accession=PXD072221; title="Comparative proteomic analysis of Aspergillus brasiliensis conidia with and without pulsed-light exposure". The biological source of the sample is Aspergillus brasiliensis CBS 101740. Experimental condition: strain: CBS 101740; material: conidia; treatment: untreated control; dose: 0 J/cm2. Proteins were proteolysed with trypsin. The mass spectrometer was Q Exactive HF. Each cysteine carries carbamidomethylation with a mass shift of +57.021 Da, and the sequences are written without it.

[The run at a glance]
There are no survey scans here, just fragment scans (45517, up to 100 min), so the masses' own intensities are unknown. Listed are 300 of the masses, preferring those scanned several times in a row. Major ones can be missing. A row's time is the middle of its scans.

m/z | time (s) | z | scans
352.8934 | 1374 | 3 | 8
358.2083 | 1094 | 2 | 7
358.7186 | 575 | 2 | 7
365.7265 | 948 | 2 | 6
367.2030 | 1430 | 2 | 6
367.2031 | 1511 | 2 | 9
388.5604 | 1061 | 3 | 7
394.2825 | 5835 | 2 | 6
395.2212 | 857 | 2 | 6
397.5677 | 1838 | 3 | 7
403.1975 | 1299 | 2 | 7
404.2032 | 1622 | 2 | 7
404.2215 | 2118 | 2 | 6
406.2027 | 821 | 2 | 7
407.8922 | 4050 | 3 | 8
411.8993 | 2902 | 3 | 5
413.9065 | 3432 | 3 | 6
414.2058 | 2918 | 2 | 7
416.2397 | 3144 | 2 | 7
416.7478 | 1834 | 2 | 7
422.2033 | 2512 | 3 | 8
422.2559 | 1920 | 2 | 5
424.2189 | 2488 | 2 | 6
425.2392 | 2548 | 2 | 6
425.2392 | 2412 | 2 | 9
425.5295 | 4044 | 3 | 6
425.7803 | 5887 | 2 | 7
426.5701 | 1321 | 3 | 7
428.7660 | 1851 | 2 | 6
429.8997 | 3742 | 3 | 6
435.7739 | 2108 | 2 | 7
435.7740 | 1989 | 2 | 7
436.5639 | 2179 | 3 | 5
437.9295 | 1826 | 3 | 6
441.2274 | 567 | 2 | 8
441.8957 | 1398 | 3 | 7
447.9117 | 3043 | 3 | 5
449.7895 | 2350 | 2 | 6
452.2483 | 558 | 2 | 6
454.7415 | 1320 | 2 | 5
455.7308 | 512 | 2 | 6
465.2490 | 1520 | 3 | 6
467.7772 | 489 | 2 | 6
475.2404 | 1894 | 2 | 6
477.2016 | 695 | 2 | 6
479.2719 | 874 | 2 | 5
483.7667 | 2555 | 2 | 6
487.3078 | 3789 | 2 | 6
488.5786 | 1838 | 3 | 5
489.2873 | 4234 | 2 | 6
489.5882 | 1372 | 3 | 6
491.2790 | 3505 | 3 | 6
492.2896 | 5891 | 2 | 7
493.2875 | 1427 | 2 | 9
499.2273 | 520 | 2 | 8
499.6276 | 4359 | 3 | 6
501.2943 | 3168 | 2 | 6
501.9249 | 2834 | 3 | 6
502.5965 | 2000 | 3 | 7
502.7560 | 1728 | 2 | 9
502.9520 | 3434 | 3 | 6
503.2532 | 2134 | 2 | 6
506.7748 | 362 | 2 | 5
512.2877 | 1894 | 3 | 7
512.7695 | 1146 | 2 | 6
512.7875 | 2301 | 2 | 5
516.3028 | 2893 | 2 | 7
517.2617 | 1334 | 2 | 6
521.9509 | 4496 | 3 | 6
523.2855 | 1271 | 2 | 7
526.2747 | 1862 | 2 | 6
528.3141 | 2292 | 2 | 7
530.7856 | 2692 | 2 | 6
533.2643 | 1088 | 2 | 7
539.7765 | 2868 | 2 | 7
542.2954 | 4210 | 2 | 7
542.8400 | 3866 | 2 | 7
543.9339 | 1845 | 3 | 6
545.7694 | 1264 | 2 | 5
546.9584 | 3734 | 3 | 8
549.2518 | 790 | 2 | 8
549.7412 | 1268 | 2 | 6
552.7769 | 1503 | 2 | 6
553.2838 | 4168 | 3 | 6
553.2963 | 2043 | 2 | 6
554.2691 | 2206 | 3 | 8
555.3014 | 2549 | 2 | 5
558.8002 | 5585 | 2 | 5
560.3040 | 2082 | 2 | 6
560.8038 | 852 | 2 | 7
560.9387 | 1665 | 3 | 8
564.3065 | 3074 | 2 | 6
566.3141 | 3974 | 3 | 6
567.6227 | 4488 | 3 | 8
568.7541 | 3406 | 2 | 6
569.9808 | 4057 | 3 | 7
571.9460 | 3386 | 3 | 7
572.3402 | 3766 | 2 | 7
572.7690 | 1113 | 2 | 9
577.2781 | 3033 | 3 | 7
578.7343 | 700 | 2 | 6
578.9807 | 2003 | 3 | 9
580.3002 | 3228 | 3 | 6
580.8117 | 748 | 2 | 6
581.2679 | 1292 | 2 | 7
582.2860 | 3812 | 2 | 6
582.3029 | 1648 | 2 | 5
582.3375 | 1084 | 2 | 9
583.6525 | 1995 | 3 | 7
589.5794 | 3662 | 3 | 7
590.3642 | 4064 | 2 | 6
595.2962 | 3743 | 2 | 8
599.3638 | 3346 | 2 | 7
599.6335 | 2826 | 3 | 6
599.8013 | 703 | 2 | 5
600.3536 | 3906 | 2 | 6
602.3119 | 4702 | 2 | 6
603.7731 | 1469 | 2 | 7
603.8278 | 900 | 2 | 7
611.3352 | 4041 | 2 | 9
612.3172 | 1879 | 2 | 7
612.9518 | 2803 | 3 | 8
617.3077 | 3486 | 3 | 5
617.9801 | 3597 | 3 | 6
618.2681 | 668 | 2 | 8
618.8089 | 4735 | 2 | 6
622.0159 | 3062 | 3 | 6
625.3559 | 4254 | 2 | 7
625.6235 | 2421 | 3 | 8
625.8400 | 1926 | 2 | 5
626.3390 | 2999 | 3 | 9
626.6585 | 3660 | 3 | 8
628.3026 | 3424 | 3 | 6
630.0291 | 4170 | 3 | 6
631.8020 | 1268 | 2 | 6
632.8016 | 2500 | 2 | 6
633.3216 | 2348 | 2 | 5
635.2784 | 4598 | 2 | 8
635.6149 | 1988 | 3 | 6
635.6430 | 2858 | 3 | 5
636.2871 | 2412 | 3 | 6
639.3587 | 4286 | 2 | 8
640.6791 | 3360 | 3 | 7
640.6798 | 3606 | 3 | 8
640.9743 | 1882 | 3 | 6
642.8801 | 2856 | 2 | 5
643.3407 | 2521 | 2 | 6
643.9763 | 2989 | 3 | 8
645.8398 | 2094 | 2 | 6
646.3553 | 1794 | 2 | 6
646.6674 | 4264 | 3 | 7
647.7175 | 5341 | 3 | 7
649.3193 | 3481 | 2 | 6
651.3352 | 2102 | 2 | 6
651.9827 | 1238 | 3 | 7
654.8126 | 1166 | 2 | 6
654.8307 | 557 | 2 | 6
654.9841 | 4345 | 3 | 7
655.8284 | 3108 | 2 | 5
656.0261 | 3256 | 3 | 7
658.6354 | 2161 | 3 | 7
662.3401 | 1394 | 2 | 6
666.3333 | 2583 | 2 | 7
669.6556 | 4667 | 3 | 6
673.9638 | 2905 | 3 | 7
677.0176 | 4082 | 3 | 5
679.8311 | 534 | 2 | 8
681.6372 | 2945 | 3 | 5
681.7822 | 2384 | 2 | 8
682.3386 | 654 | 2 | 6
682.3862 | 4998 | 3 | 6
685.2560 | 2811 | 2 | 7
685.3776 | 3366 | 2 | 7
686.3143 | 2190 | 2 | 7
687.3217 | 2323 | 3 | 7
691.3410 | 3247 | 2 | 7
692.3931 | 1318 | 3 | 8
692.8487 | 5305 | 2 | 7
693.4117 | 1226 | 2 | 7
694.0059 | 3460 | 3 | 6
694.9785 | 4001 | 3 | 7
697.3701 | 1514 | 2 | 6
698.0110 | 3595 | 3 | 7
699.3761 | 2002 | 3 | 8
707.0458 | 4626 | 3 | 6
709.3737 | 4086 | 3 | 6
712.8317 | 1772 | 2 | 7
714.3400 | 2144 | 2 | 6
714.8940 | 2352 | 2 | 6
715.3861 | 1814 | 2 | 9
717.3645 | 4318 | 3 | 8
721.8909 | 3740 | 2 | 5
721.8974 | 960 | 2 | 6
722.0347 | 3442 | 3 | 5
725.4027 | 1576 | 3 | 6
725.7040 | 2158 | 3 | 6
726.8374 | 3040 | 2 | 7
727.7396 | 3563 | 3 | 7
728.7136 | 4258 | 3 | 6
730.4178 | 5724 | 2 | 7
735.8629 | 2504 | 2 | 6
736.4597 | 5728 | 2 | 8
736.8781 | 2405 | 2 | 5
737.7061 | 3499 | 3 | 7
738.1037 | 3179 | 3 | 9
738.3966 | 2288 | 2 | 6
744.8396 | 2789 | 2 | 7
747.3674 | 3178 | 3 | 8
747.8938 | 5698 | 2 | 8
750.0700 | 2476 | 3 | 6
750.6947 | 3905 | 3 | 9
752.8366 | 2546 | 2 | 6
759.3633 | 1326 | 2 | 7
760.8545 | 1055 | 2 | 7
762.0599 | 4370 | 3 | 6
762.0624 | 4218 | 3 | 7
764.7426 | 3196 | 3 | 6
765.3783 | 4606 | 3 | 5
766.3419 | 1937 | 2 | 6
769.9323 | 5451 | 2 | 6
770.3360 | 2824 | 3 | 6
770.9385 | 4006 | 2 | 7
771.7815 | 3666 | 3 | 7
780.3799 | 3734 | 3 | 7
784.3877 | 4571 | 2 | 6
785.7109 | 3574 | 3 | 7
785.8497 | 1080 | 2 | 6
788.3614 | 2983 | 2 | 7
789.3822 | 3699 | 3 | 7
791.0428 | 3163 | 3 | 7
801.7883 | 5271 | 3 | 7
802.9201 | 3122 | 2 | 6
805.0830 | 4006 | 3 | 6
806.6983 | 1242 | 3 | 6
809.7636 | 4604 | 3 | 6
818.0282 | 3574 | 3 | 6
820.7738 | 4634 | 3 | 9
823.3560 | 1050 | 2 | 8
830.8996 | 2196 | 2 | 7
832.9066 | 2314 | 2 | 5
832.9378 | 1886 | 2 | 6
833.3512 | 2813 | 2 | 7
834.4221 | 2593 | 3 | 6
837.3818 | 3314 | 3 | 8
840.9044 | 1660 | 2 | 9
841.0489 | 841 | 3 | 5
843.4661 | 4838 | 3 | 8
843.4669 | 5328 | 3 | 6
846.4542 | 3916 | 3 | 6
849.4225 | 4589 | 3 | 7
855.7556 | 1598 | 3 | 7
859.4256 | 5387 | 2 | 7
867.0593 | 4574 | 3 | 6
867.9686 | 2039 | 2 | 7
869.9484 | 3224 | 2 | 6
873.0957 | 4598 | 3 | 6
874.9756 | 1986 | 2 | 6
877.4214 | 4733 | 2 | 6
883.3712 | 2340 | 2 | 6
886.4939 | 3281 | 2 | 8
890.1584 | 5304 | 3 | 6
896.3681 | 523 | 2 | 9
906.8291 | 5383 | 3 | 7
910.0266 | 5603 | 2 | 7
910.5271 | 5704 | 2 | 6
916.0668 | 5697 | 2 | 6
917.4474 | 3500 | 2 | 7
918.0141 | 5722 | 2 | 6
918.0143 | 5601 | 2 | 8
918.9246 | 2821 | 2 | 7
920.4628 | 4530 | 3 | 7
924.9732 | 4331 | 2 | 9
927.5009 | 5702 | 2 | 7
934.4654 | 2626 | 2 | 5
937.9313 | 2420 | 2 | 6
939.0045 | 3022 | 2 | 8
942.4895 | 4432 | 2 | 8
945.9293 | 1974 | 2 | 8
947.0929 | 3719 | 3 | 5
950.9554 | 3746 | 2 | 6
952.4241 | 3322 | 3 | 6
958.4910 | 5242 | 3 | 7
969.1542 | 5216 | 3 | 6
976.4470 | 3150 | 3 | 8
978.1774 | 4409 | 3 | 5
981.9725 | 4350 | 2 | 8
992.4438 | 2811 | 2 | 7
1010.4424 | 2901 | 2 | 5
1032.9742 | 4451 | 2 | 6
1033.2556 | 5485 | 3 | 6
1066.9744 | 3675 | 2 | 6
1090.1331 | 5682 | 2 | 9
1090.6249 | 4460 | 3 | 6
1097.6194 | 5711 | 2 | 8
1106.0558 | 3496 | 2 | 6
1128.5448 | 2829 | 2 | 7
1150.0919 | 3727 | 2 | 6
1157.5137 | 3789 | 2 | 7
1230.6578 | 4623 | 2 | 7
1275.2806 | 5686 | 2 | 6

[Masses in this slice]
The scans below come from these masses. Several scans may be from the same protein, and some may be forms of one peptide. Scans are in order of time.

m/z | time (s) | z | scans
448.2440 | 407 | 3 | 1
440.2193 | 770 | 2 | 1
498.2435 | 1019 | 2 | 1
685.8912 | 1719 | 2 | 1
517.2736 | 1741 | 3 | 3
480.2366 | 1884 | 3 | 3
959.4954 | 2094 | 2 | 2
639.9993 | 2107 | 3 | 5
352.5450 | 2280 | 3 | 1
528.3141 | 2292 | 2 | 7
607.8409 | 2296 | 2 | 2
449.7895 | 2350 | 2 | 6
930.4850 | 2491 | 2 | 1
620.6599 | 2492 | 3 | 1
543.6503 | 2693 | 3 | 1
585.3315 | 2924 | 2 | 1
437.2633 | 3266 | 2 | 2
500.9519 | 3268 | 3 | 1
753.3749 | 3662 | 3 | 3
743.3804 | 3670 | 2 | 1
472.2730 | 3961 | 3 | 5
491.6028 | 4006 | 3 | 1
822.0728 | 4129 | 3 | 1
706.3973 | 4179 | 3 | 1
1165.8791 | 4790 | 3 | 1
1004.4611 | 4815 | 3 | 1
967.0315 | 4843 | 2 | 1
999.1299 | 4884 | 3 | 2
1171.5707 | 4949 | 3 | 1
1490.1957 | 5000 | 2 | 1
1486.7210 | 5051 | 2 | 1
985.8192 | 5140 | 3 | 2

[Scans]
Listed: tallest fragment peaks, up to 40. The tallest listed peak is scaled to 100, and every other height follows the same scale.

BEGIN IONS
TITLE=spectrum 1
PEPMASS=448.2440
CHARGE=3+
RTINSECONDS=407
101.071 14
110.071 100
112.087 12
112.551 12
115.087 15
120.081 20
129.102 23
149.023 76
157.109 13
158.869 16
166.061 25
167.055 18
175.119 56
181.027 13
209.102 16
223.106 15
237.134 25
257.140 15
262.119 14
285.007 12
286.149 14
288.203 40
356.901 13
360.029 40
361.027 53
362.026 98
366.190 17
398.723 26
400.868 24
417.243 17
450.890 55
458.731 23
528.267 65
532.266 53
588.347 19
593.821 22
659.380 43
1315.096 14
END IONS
ID: RREEQQVEIR (confidence 99%)
Peak annotations:
y1: 175.119
y2: 288.203
y3: 417.243
y9++: 593.821
b2++: 157.109
b4++: 286.149
b8++: 528.267
Q immonium: 101.071
R-NH3 immonium: 112.087

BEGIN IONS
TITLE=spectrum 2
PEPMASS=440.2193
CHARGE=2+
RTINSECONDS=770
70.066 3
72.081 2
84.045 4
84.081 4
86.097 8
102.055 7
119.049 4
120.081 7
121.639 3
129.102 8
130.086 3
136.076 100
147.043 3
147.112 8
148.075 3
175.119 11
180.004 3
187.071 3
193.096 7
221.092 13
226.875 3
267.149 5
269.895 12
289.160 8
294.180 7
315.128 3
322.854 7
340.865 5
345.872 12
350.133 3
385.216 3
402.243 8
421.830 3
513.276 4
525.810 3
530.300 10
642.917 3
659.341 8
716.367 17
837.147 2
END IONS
ID: YGEQLNR (confidence 99%)
Peak annotations:
y1: 175.119
y2: 289.160
y3: 402.243
y4: 530.300
y5: 659.341
y6: 716.367
b2: 221.092
b3: 350.133
y3-NH3: 385.216
y4-NH3: 513.276
a2: 193.096
int(GE): 187.071
int(GEQ): 315.128
E-H2O immonium: 84.045
L/I immonium: 86.097
E immonium: 102.055
Y immonium: 136.076

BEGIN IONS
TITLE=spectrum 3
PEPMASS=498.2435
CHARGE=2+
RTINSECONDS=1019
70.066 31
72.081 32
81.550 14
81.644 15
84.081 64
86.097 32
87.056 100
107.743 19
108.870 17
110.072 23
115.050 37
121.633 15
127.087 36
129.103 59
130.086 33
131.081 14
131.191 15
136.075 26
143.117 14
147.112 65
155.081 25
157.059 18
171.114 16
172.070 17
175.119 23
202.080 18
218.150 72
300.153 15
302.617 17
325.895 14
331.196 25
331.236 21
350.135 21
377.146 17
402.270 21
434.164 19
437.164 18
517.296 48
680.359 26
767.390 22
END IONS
ID: GGNSYDAIAK (confidence 99%)
Peak annotations:
y1: 147.112
y2: 218.150
y3: 331.236
y4: 402.270
y5: 517.296
y6: 680.359
y7: 767.390
b2: 115.050
y1-H2O: 129.103
y1-NH3: 130.086
a2: 87.056
int(GN): 172.070
int(NS): 202.080
int(DAI): 300.153
int(YDA): 350.135
int(SYDA): 437.164
K-NH3 immonium: 84.081
L/I immonium: 86.097
Y immonium: 136.075

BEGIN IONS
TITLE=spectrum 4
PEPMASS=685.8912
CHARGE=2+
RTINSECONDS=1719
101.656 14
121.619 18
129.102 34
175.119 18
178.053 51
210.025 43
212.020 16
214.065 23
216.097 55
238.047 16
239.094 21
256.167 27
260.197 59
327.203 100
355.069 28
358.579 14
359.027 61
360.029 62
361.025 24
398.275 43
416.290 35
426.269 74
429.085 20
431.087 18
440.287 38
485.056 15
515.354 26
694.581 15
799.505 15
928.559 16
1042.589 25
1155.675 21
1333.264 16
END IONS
ID: SQINEQLAAIKR (confidence 99%)
Peak annotations:
y1: 175.119
y3: 416.290
y7: 799.505
y8: 928.559
y9: 1042.589
y10: 1155.675
b2: 216.097

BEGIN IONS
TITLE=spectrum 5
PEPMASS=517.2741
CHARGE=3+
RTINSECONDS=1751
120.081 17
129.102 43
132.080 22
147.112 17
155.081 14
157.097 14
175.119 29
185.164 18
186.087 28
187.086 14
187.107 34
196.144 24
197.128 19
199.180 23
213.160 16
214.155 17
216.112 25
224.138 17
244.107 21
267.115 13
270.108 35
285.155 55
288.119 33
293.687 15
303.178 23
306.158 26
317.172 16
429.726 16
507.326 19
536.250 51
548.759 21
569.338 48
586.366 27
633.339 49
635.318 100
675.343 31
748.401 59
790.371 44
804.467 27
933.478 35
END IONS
ID: QLIVALNKM[Oxidation]DTCK (confidence 60%)
Peak annotations:
y1: 147.112
y9++: 548.759
y1-H2O: 129.102
b2-H2O: 224.138
b5-H2O: 507.326
a2: 214.155
Further peaks fit a co-eluting peptide: VGQIVTEMR, charge 2, m/z 516.78; its peaks: b2 157.097, y1 175.119, b3 285.155, y2 306.158, y4 536.250, y5 635.318, y6 748.401, y8 933.478

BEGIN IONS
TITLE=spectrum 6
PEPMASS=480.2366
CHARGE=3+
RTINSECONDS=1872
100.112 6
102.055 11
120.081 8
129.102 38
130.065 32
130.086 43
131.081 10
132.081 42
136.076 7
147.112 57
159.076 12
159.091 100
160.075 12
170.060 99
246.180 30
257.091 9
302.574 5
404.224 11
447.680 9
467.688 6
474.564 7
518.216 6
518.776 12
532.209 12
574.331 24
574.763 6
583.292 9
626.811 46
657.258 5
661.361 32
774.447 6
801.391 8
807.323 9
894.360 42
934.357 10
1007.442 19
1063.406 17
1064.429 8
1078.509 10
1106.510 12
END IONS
ID: WSEDRYNEIVK (confidence 99%)
Peak annotations:
y1: 147.112
y2: 246.180
y8++: 518.776
y9++: 583.292
y10++: 626.811
y1-H2O: 129.102
y1-NH3: 130.086
b5-NH3: 657.258
b7-NH3++: 467.688
b8-NH3: 1063.406
b8-NH3++: 532.209
p-NH3+++: 474.564
E immonium: 102.055
Y immonium: 136.076
W immonium: 159.091

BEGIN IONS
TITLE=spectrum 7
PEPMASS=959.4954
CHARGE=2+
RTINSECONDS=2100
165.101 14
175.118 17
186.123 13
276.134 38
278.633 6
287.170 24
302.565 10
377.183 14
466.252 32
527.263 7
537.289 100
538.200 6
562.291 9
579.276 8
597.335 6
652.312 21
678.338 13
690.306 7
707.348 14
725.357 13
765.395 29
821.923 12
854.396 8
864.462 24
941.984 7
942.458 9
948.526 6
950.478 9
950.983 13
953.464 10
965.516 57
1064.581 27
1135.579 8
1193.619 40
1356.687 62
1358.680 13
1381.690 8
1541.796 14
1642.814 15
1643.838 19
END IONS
ID: FQTGKYEVTVIDAPGHR (confidence 99%)
Peak annotations:
y1: 175.118
y4: 466.252
y5: 537.289
y6: 652.312
y7: 765.395
y8: 864.462
y9: 965.516
y10: 1064.581
y11: 1193.619
y12: 1356.687
y14: 1541.796
y15: 1642.814
y15++: 821.923
b2: 276.134
b3: 377.183
b5: 562.291
b6: 725.357
b7: 854.396
b8: 953.464
b12: 1381.690
b6-H2O: 707.348
b10-H2O: 1135.579
p-H2O++: 950.478
p-NH3++: 950.983
int(GK): 186.123
int(TGK): 287.170

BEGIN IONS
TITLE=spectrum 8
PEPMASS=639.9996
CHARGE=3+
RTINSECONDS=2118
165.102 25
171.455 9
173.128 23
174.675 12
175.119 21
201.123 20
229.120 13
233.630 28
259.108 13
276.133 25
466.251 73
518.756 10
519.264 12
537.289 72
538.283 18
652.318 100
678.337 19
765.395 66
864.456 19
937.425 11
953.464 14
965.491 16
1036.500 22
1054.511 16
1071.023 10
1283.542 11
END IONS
Same neutral mass as scan 7, at another charge and at about the same time. The peaks in common include scan 7's b2, b8, y1, y4, y5, y6, y7 and y8.
ID: FQTGKYEVTVIDAPGHR (confidence 99%)
Peak annotations:
y1: 175.119
y4: 466.251
y4++: 233.630
y5: 537.289
y6: 652.318
y7: 765.395
y8: 864.456
b2: 276.133
b8: 953.464
b9: 1054.511
b2-NH3: 259.108
b9-H2O: 1036.500
b9-H2O++: 518.756
int(VT-CO): 173.128
int(VT): 201.123
int(EV): 229.120

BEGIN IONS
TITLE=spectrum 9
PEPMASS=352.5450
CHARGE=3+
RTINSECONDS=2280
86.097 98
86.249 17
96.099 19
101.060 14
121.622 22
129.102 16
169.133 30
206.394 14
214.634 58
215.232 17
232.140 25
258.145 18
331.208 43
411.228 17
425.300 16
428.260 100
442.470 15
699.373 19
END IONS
ID: ISGIGTVPVGR (confidence 90%)
Peak annotations:
y2: 232.140
y3: 331.208
y4: 428.260
y4++: 214.634
b3: 258.145
L/I immonium: 86.097

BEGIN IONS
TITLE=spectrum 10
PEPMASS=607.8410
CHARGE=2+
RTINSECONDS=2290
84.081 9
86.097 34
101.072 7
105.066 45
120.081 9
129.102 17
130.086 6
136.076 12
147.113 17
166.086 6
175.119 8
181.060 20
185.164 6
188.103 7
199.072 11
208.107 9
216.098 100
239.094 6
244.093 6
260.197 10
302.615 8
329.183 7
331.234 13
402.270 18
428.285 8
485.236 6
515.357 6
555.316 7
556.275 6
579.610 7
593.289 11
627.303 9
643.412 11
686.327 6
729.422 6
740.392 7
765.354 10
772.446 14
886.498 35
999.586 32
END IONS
Relative to scan 4, this peptide measures about 156.10 Da lighter. The peaks in common include scan 4's b2. Moved by the same mass: that scan's y3 to 260.197 (y2 here), y7 to 643.412 (y6 here), y8 to 772.446 (y7 here), y9 to 886.498 (y8 here), y10 to 999.586 (y9 here).
ID: SQINEQLAAIK (confidence 99%)
Peak annotations:
y1: 147.113
y2: 260.197
y3: 331.234
y4: 402.270
y5: 515.357
y6: 643.412
y7: 772.446
y8: 886.498
y9: 999.586
b2: 216.098
b3: 329.183
y1-H2O: 129.102
y1-NH3: 130.086
y10-H2O++: 555.316
b2-NH3: 199.072
a2: 188.103
int(NE): 244.093
int(QINE): 485.236
K-NH3 immonium: 84.081
L/I immonium: 86.097
Q immonium: 101.072

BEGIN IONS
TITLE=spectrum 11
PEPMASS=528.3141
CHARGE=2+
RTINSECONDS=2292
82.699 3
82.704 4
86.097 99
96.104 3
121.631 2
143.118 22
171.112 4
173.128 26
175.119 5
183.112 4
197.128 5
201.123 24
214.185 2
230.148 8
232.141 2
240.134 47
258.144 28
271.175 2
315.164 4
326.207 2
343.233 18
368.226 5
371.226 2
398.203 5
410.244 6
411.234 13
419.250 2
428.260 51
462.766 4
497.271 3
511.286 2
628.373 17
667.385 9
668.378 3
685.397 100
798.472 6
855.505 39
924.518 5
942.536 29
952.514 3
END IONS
The same neutral mass as scan 9, at another charge and at about the same time. Recurring here: that scan's b3, y2 and y4.
ID: ISGIGTVPVGR (confidence 99%)
Peak annotations:
y1: 175.119
y2: 232.141
y4: 428.260
y7: 685.397
y8: 798.472
y9: 855.505
y10: 942.536
b2: 201.123
b3: 258.144
b4: 371.226
b7: 628.373
y4-NH3: 411.234
y7-H2O: 667.385
y7-NH3: 668.378
y9-H2O++: 419.250
y10-H2O: 924.518
y10-H2O++: 462.766
b2-H2O: 183.112
b3-H2O: 240.134
b5-H2O: 410.244
b6-H2O: 511.286
a2: 173.128
a3: 230.148
a4: 343.233
int(GI-CO): 143.118
int(GI): 171.112
int(VP): 197.128
int(SGIG): 315.164
L/I immonium: 86.097

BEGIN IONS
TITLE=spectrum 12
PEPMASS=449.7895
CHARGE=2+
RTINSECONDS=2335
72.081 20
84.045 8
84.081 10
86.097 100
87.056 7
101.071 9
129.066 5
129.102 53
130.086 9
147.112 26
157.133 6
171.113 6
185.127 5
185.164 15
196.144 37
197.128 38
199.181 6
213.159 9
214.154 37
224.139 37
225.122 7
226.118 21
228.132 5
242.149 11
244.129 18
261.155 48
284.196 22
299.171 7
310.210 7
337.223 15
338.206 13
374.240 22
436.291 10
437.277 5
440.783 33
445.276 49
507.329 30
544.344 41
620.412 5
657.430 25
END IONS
ID: QLIVALNK (confidence 99%)
Peak annotations:
y1: 147.112
y2: 261.155
y3: 374.240
y4: 445.276
y5: 544.344
y6: 657.430
b2: 242.149
y1-H2O: 129.102
y1-NH3: 130.086
y2-NH3: 244.129
b2-H2O: 224.139
b2-NH3: 225.122
b3-H2O: 337.223
b3-NH3: 338.206
b4-H2O: 436.291
b4-NH3: 437.277
b5-H2O: 507.329
b6-H2O: 620.412
a1: 101.071
a2: 214.154
p-H2O++: 440.783
int(AL-CO): 157.133
int(VA): 171.113
int(AL): 185.127
int(IV-CO): 185.164
int(IV): 213.159
int(LN): 228.132
int(IVA): 284.196
int(ALN): 299.171
V immonium: 72.081
Q-NH3 immonium: 84.045
K-NH3 immonium: 84.081
L/I immonium: 86.097
N immonium: 87.056

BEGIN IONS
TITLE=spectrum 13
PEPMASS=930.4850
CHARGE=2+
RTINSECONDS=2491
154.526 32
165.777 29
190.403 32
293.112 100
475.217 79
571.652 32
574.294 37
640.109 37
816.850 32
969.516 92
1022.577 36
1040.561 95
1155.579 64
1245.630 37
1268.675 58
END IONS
ID: YEVTVIDAPGHRDFIK (confidence 90%)
Peak annotations:
y8: 969.516
y9: 1040.561
y10: 1155.579
y11: 1268.675
b2: 293.112
b4-H2O: 475.217
b5-H2O: 574.294

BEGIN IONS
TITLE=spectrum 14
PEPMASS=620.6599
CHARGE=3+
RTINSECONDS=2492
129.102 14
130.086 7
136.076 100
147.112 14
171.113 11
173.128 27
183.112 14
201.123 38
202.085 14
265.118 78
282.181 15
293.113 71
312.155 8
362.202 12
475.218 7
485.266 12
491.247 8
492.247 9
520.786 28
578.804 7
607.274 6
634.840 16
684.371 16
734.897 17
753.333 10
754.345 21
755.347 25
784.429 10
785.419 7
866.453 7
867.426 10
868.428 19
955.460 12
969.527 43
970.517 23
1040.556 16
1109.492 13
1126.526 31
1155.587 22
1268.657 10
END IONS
Same neutral mass as scan 13, at another charge and at about the same time. The peaks in common include that scan's b2, y8, y9, y10 and y11.
ID: YEVTVIDAPGHRDFIK (confidence 99%)
Peak annotations:
y1: 147.112
y8: 969.527
y8++: 485.266
y9: 1040.556
y9++: 520.786
y10: 1155.587
y11: 1268.657
y11++: 634.840
y12++: 684.371
y13++: 734.897
y14++: 784.429
b2: 293.113
y1-H2O: 129.102
y1-NH3: 130.086
b4-H2O: 475.218
a2: 265.118
int(VT-CO): 173.128
int(VT-H2O): 183.112
int(VT): 201.123
Y immonium: 136.076

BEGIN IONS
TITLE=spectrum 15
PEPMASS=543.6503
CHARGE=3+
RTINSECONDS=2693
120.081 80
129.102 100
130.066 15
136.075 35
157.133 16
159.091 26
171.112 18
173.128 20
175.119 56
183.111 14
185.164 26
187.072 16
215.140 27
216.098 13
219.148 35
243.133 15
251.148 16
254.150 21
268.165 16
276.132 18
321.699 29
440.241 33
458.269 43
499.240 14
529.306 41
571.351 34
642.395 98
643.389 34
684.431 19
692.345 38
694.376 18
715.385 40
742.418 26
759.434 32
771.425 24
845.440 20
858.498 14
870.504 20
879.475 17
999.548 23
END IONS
ID: KLAGFLEVEPEKLR (confidence 90%)
Peak annotations:
y1: 175.119
y5: 642.395
y5++: 321.699
y6: 771.425
y7: 870.504
y8: 999.548
y12++: 694.376
b7: 759.434
b8: 858.498
b7-NH3: 742.418
int(AGF): 276.132
F immonium: 120.081

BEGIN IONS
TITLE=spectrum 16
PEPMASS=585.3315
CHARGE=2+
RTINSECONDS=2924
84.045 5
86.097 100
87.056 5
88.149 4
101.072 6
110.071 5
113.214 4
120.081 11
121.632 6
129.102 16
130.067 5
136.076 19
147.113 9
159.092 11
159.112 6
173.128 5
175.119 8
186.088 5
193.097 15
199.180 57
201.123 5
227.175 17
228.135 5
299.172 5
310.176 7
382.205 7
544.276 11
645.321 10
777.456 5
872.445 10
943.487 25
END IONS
ID: ILANLTYAYK (confidence 99%)
Peak annotations:
y1: 147.113
y2: 310.176
y4: 544.276
y5: 645.321
y7: 872.445
y8: 943.487
b2: 227.175
y1-H2O: 129.102
a2: 199.180
int(AN): 186.088
int(NL): 228.135
int(LAN): 299.172
L/I immonium: 86.097
N immonium: 87.056
Y immonium: 136.076

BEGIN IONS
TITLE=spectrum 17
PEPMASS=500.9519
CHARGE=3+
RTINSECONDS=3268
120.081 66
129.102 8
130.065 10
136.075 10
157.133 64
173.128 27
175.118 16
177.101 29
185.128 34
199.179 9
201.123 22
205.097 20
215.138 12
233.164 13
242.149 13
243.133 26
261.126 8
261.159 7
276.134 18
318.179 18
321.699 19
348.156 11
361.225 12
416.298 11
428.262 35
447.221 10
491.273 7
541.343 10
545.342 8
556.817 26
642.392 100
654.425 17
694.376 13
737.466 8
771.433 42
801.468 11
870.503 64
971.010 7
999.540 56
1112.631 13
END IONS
Relative to scan 15, this peptide measures about 128.10 Da lighter. Shared peaks include that scan's y1, y5, y5++, y6, y7, y8 and y12++.
ID: LAGFLEVEPEKLR (confidence 99%)
Peak annotations:
y1: 175.118
y3: 416.298
y4: 545.342
y5: 642.392
y5++: 321.699
y6: 771.433
y7: 870.503
y8: 999.540
y9: 1112.631
y9++: 556.817
y12++: 694.376
b2: 185.128
b3: 242.149
y8-H2O++: 491.273
a2: 157.133
int(GF-CO): 177.101
int(GF): 205.097
int(LE-CO): 215.138
int(FL-CO): 233.164
int(LE): 243.133
int(FL): 261.159
int(AGF): 276.134
int(GFL): 318.179
int(GFLE): 447.221
F immonium: 120.081
Further peaks fit a co-eluting peptide: SIM[Oxidation]LLPVGR, charge 2, m/z 501.29; its peaks: b2 201.123, b3 348.156, y4 428.262, y5 541.343, y6 654.425, y7 801.468

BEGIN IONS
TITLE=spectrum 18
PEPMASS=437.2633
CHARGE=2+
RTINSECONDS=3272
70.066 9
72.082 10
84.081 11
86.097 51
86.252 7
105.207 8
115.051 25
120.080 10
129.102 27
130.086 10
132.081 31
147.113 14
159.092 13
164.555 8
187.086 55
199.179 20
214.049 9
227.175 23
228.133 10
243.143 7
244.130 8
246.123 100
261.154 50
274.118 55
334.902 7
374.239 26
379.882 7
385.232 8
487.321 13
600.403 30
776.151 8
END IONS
ID: SWLLINK (confidence 99%)
Peak annotations:
y1: 147.113
y2: 261.154
y3: 374.239
y4: 487.321
y5: 600.403
b2: 274.118
y1-H2O: 129.102
y1-NH3: 130.086
y2-H2O: 243.143
y2-NH3: 244.130
y6-NH3++: 385.232
a2: 246.123
int(LL-CO): 199.179
int(LL): 227.175
int(IN): 228.133
K-NH3 immonium: 84.081
L/I immonium: 86.097
W immonium: 159.092

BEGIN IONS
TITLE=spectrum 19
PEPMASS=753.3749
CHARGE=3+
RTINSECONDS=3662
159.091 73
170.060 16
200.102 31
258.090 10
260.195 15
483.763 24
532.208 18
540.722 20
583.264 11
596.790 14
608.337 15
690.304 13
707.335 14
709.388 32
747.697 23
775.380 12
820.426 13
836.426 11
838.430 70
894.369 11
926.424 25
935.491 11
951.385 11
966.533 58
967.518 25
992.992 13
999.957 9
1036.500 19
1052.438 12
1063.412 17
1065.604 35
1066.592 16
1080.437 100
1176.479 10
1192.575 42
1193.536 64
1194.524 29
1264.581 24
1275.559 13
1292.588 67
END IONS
Compared with scan 6, the neutral mass is about 819.41 Da heavier. Moved by the same mass, divided by the ion's charge: that scan's y1 to 966.533 (y8 here), y2 to 1065.604 (y9 here), y9++ to 992.992 (y16++ here), y10++ to 1036.500 (y17++ here).
ID: WSEDRYNEIVKETSNFIK (confidence 99%)
Peak annotations:
y2: 260.195
y5: 608.337
y6: 709.388
y7: 838.430
y8: 966.533
y8++: 483.763
y9: 1065.604
y16++: 992.992
y17++: 1036.500
b7: 951.385
b8: 1080.437
b8++: 540.722
b9: 1193.536
b10: 1292.588
b12++: 775.380
b15++: 926.424
b16++: 999.957
y7-H2O: 820.426
b8-NH3: 1063.412
b8-NH3++: 532.208
b9-NH3: 1176.479
b10-NH3: 1275.559
a8: 1052.438
p-NH3+++: 747.697
W immonium: 159.091

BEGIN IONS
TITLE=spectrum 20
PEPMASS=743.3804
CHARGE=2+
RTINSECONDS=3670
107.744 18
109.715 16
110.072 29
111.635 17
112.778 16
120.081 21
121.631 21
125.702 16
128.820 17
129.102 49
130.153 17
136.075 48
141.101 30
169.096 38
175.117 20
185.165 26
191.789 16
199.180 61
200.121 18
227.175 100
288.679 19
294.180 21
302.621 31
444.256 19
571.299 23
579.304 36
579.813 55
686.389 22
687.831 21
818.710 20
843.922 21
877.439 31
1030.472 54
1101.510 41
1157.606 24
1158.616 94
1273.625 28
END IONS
ID: none found

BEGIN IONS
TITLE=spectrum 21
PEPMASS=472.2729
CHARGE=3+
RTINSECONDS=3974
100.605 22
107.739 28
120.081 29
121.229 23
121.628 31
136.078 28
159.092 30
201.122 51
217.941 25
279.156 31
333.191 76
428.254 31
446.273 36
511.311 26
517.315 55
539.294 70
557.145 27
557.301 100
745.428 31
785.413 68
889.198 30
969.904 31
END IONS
ID: ERGITIDIALWK (confidence 99%)
Peak annotations:
y2: 333.191
y3: 446.273
y4: 517.315
y6: 745.428
b5: 557.301
b5++: 279.156
b7: 785.413
b5-H2O: 539.294
W immonium: 159.092

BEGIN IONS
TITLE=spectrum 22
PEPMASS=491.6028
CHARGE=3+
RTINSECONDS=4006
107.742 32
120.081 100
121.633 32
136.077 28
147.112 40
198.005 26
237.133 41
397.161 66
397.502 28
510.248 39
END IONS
ID: VHCLLGDFSLALK (confidence 90%)
Peak annotations:
y1: 147.112
b2: 237.133
b3: 397.161
b4: 510.248
F immonium: 120.081

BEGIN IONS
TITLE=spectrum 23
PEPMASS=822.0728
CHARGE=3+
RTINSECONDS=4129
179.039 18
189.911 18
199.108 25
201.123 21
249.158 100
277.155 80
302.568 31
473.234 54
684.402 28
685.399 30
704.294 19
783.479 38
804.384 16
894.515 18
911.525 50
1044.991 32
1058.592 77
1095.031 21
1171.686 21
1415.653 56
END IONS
ID: YLVSQGCIKPLCDLLACPDNK (confidence 90%)
Peak annotations:
y4: 473.234
y6: 704.294
y12: 1415.653
y18++: 1044.991
b2: 277.155
a2: 249.158

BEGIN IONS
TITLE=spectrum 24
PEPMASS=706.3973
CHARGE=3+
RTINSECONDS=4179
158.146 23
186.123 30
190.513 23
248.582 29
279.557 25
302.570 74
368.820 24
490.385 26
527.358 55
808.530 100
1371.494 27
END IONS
ID: GKTPQPDWNTIAPALPVLAK (confidence 60%)
Peak annotations:
y5: 527.358
y8: 808.530
b2: 186.123

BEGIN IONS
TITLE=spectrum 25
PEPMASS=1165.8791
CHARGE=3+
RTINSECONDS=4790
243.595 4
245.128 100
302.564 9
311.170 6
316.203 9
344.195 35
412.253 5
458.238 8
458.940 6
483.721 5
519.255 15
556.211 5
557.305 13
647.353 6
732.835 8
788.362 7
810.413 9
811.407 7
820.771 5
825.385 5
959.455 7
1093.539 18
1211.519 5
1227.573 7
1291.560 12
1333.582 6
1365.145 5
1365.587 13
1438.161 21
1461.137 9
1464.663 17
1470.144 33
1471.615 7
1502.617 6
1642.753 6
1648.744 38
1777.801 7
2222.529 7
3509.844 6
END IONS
ID: NVPFVPISGFNGDNM[Oxidation]LEPSPNCPWYKGWEK (confidence 90%)
Peak annotations:
y4: 519.255
y5: 647.353
y6: 810.413
y8: 1093.539
y11: 1464.663
y11++: 732.835
y13: 1648.744
y14: 1777.801
y25++: 1470.144
b3: 311.170
b4: 458.238
b5: 557.305
y25-CH4SO++: 1438.161
y25-H2O++: 1461.137
int(VPF): 344.195

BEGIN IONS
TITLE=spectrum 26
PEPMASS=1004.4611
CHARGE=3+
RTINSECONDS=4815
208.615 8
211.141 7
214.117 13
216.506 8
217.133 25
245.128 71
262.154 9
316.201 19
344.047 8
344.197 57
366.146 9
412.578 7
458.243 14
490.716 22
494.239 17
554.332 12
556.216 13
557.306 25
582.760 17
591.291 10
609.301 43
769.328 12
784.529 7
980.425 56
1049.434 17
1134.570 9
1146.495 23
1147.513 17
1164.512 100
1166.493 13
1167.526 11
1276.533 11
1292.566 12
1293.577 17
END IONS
ID: NVPFVPISGFNGDNM[Oxidation]LEPSPNCPW[Oxidation]YK (confidence 35%)
Peak annotations:
y4: 609.301
y5: 769.328
y7: 980.425
y7++: 490.716
y9: 1164.512
y9++: 582.760
b2: 214.117
b4: 458.243
b5: 557.306
y3-H2O: 494.239
y4-H2O: 591.291
y8-H2O: 1049.434
y9-H2O: 1146.495
y10-NH3: 1276.533
int(PF-CO): 217.133
int(PF): 245.128
int(VPF): 344.197
int(W[Oxidation]Y): 366.146
int(PFVPI): 554.332
int(PSPNC): 556.216

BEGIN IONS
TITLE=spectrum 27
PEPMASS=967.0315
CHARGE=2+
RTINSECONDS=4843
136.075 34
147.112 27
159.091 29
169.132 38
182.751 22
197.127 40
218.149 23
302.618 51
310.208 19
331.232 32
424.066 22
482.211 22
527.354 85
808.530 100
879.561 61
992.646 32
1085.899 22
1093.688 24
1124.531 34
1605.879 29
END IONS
ID: TPQPDWNTIAPALPVLAK selected as M+1 (confidence 99%)
Peak annotations:
y1: 147.112
y2: 218.149
y3: 331.232
y5: 527.354
y8: 808.530
y9: 879.561
y10: 992.646
y11: 1093.688
y15: 1605.879
b10: 1124.531
int(PV-CO): 169.132
int(PV): 197.127
W immonium: 159.091

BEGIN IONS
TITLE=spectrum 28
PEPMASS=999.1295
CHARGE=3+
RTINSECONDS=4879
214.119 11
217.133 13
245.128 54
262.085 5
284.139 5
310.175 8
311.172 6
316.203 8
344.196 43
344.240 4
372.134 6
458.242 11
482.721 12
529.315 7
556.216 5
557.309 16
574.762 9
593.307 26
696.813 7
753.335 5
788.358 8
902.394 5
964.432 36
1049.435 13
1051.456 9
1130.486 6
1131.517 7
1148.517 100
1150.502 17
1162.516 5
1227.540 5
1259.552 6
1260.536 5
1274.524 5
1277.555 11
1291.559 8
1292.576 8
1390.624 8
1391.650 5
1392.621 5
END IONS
Relative to scan 25, the neutral mass is about 500.25 Da lighter. Recurring here: scan 25's b3, b4 and b5. Moved by the same mass, divided by the ion's charge: scan 25's y11 to 964.432 (y7 here), y11++ to 482.721 (y7++ here), y13 to 1148.517 (y9 here), y14 to 1277.555 (y10 here).
ID: NVPFVPISGFNGDNM[Oxidation]LEPSPNCPWYK (confidence 90%)
Peak annotations:
y2: 310.175
y4: 593.307
y5: 753.335
y7: 964.432
y7++: 482.721
y8: 1051.456
y9: 1148.517
y9++: 574.762
y10: 1277.555
y11: 1390.624
y24++: 1391.650
b2: 214.119
b3: 311.172
b4: 458.242
b5: 557.309
y9-H2O: 1130.486
y10-H2O: 1259.552
y10-NH3: 1260.536
y20-H2O++: 1162.516
a5: 529.315
int(PF-CO): 217.133
int(PF): 245.128
int(NM[Oxidation]): 262.085
int(PW): 284.139
int(VPF): 344.196
int(PNC): 372.134
int(PSPNC): 556.216

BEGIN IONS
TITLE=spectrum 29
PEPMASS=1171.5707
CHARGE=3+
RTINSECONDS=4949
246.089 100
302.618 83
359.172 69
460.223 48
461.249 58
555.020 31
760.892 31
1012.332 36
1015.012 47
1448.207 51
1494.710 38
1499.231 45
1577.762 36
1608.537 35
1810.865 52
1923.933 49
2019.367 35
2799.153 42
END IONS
ID: NMITGTSQADCAILIIASGTGEFEAGISKDGQTR (confidence 60%)
Peak annotations:
y4: 461.249
y14: 1494.710
y19: 1923.933
y28++: 1448.207
y31++: 1577.762
b2: 246.089
b3: 359.172
b4: 460.223

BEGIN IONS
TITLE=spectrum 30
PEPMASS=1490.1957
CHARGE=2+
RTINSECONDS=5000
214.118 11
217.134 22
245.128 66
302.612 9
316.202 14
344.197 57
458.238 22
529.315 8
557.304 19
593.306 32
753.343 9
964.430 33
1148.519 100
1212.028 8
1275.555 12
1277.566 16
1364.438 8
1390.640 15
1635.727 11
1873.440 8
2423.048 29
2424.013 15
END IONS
Relative to scan 28, the neutral mass is about 15.99 Da lighter. Shared peaks include that scan's b4, b5, y4, y5, y7, y9, y10 and y11.
ID: NVPFVPISGFNGDNMLEPSPNCPWYK (confidence 90%)
Peak annotations:
y4: 593.306
y5: 753.343
y7: 964.430
y9: 1148.519
y10: 1277.566
y11: 1390.640
y13: 1635.727
y21: 2423.048
y21++: 1212.028
b2: 214.118
b4: 458.238
b5: 557.304
a5: 529.315
int(PF-CO): 217.134
int(PF): 245.128
int(VPF): 344.197

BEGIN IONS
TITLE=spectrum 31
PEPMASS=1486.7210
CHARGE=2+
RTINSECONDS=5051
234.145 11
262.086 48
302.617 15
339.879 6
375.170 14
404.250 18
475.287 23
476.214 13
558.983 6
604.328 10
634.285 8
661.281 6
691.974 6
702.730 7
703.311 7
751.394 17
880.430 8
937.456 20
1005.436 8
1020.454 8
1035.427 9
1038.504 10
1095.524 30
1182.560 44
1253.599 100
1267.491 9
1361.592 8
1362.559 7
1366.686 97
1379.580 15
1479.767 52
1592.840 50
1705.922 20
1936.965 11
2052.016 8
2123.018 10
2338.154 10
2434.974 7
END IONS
ID: NM[Oxidation]ITGTSQADCAILIIASGTGEFEAGISK selected as M+1 (confidence 99%)
Peak annotations:
y2: 234.145
y4: 404.250
y5: 475.287
y6: 604.328
y7: 751.394
y8: 880.430
y9: 937.456
y10: 1038.504
y11: 1095.524
y12: 1182.560
y13: 1253.599
y14: 1366.686
y15: 1479.767
y16: 1592.840
y17: 1705.922
y20: 2052.016
y23: 2338.154
b2: 262.086
b3: 375.170
b4: 476.214
b6: 634.285
b10: 1035.427
b13: 1379.580
b7-H2O: 703.311
b13-H2O: 1361.592
b13-NH3: 1362.559

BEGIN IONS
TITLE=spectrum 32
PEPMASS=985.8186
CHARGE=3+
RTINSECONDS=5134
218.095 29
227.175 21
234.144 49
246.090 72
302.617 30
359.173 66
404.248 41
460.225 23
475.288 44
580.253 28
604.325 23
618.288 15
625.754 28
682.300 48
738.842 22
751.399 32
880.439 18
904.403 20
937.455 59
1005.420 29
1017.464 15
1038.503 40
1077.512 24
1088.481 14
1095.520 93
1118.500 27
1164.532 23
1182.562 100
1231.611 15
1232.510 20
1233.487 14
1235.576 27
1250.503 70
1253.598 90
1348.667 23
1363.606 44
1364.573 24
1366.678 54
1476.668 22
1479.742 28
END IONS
ID: NMITGTSQADCAILIIASGTGEFEAGISK (confidence 99%)
Peak annotations:
y2: 234.144
y4: 404.248
y5: 475.288
y6: 604.325
y7: 751.399
y8: 880.439
y9: 937.455
y10: 1038.503
y11: 1095.520
y12: 1182.562
y13: 1253.598
y14: 1366.678
y15: 1479.742
b2: 246.090
b3: 359.173
b4: 460.225
b6: 618.288
b9: 904.403
b12: 1250.503
b13: 1363.606
b14: 1476.668
y11-H2O: 1077.512
y12-H2O: 1164.532
y13-H2O: 1235.576
y14-H2O: 1348.667
b12-H2O: 1232.510
b12-NH3: 1233.487
a2: 218.095
int(IL): 227.175

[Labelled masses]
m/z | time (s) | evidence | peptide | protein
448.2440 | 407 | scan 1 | RREEQQVEIR | Importin subunit alpha (A0A1L9U5E8)
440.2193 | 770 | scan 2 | YGEQLNR | Eukaryotic translation initiation factor 3 subunit L (A0A1L9UJP0)
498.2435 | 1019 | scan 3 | GGNSYDAIAK | Eukaryotic translation initiation factor 3 subunit L (A0A1L9UJP0)
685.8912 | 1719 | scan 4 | SQINEQLAAIKR | Eukaryotic translation initiation factor 3 subunit L (A0A1L9UJP0)
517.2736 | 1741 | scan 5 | QLIVALNKM[Oxidation]DTCK (uncertain) | Elongation factor 1-alpha (A0A1L9UG37), if the peptide is right
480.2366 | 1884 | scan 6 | WSEDRYNEIVK | Elongation factor 1-alpha (A0A1L9UG37)
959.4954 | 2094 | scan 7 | FQTGKYEVTVIDAPGHR | Elongation factor 1-alpha (A0A1L9UG37)
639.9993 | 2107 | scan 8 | FQTGKYEVTVIDAPGHR | Elongation factor 1-alpha (A0A1L9UG37)
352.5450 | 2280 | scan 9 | ISGIGTVPVGR | Elongation factor 1-alpha (A0A1L9UG37)
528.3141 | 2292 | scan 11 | ISGIGTVPVGR | Elongation factor 1-alpha (A0A1L9UG37)
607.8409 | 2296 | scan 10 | SQINEQLAAIK | Eukaryotic translation initiation factor 3 subunit L (A0A1L9UJP0)
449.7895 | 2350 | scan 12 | QLIVALNK | Elongation factor 1-alpha (A0A1L9UG37)
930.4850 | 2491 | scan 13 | YEVTVIDAPGHRDFIK | Elongation factor 1-alpha (A0A1L9UG37)
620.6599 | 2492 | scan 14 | YEVTVIDAPGHRDFIK | Elongation factor 1-alpha (A0A1L9UG37)
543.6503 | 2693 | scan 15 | KLAGFLEVEPEKLR | Eukaryotic translation initiation factor 3 subunit L (A0A1L9UJP0)
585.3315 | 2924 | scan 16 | ILANLTYAYK | proteasome endopeptidase complex (A0A1L9V1B4)
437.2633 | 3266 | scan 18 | SWLLINK | Eukaryotic translation initiation factor 3 subunit L (A0A1L9UJP0)
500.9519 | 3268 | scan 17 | LAGFLEVEPEKLR | Eukaryotic translation initiation factor 3 subunit L (A0A1L9UJP0)
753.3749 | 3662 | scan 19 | WSEDRYNEIVKETSNFIK | Elongation factor 1-alpha (A0A1L9UG37)
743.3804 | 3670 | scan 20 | no label | -
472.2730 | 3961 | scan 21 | ERGITIDIALWK | Elongation factor 1-alpha (A0A1L9UG37)
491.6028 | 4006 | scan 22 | VHCLLGDFSLALK | Eukaryotic translation initiation factor 3 subunit L (A0A1L9UJP0)
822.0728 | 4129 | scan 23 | YLVSQGCIKPLCDLLACPDNK | Importin subunit alpha (A0A1L9U5E8)
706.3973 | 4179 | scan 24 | GKTPQPDWNTIAPALPVLAK (uncertain) | Importin subunit alpha (A0A1L9U5E8), if the peptide is right
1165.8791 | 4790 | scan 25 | NVPFVPISGFNGDNM[Oxidation]LEPSPNCPWYKGWEK | Elongation factor 1-alpha (A0A1L9UG37)
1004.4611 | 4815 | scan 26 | NVPFVPISGFNGDNM[Oxidation]LEPSPNCPW[Oxidation]YK (only a guess) | Elongation factor 1-alpha (A0A1L9UG37), if the peptide is right
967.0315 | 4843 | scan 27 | TPQPDWNTIAPALPVLAK selected as M+1 | Importin subunit alpha (A0A1L9U5E8)
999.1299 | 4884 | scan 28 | NVPFVPISGFNGDNM[Oxidation]LEPSPNCPWYK | Elongation factor 1-alpha (A0A1L9UG37)
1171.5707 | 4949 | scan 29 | NMITGTSQADCAILIIASGTGEFEAGISKDGQTR (uncertain) | Elongation factor 1-alpha (A0A1L9UG37), if the peptide is right
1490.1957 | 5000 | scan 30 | NVPFVPISGFNGDNMLEPSPNCPWYK | Elongation factor 1-alpha (A0A1L9UG37)
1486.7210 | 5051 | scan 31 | NM[Oxidation]ITGTSQADCAILIIASGTGEFEAGISK selected as M+1 | Elongation factor 1-alpha (A0A1L9UG37)
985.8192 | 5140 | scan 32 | NMITGTSQADCAILIIASGTGEFEAGISK | Elongation factor 1-alpha (A0A1L9UG37)

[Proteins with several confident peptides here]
- Scans 1, 23 and 27: 3 peptides of Importin subunit alpha (ASPBRDRAFT_69377, A0A1L9U5E8). These scans cover residues 28-37, 241-258 and 417-437 of its 548 residues. Scan 24 may belong here too.
- Scans 2, 3, 4, 10, 15, 17, 18 and 22: 8 peptides of Eukaryotic translation initiation factor 3 subunit L (ASPBRDRAFT_65600, A0A1L9UJP0). These scans cover residues 164-175, 206-218, 278-287, 319-325 and 400-420 of its 476 residues.
- Scans 6, 7, 8, 9, 11, 12, 13, 14, 19, 21, 25, 28, 30, 31 and 32: 10 peptides of Elongation factor 1-alpha (ASPBRDRAFT_180763, A0A1L9UG37). These scans cover residues 69-130, 148-155, 161-178, 186-215 and 255-265 of its 460 residues. Scans 5, 26 and 29 may belong here too.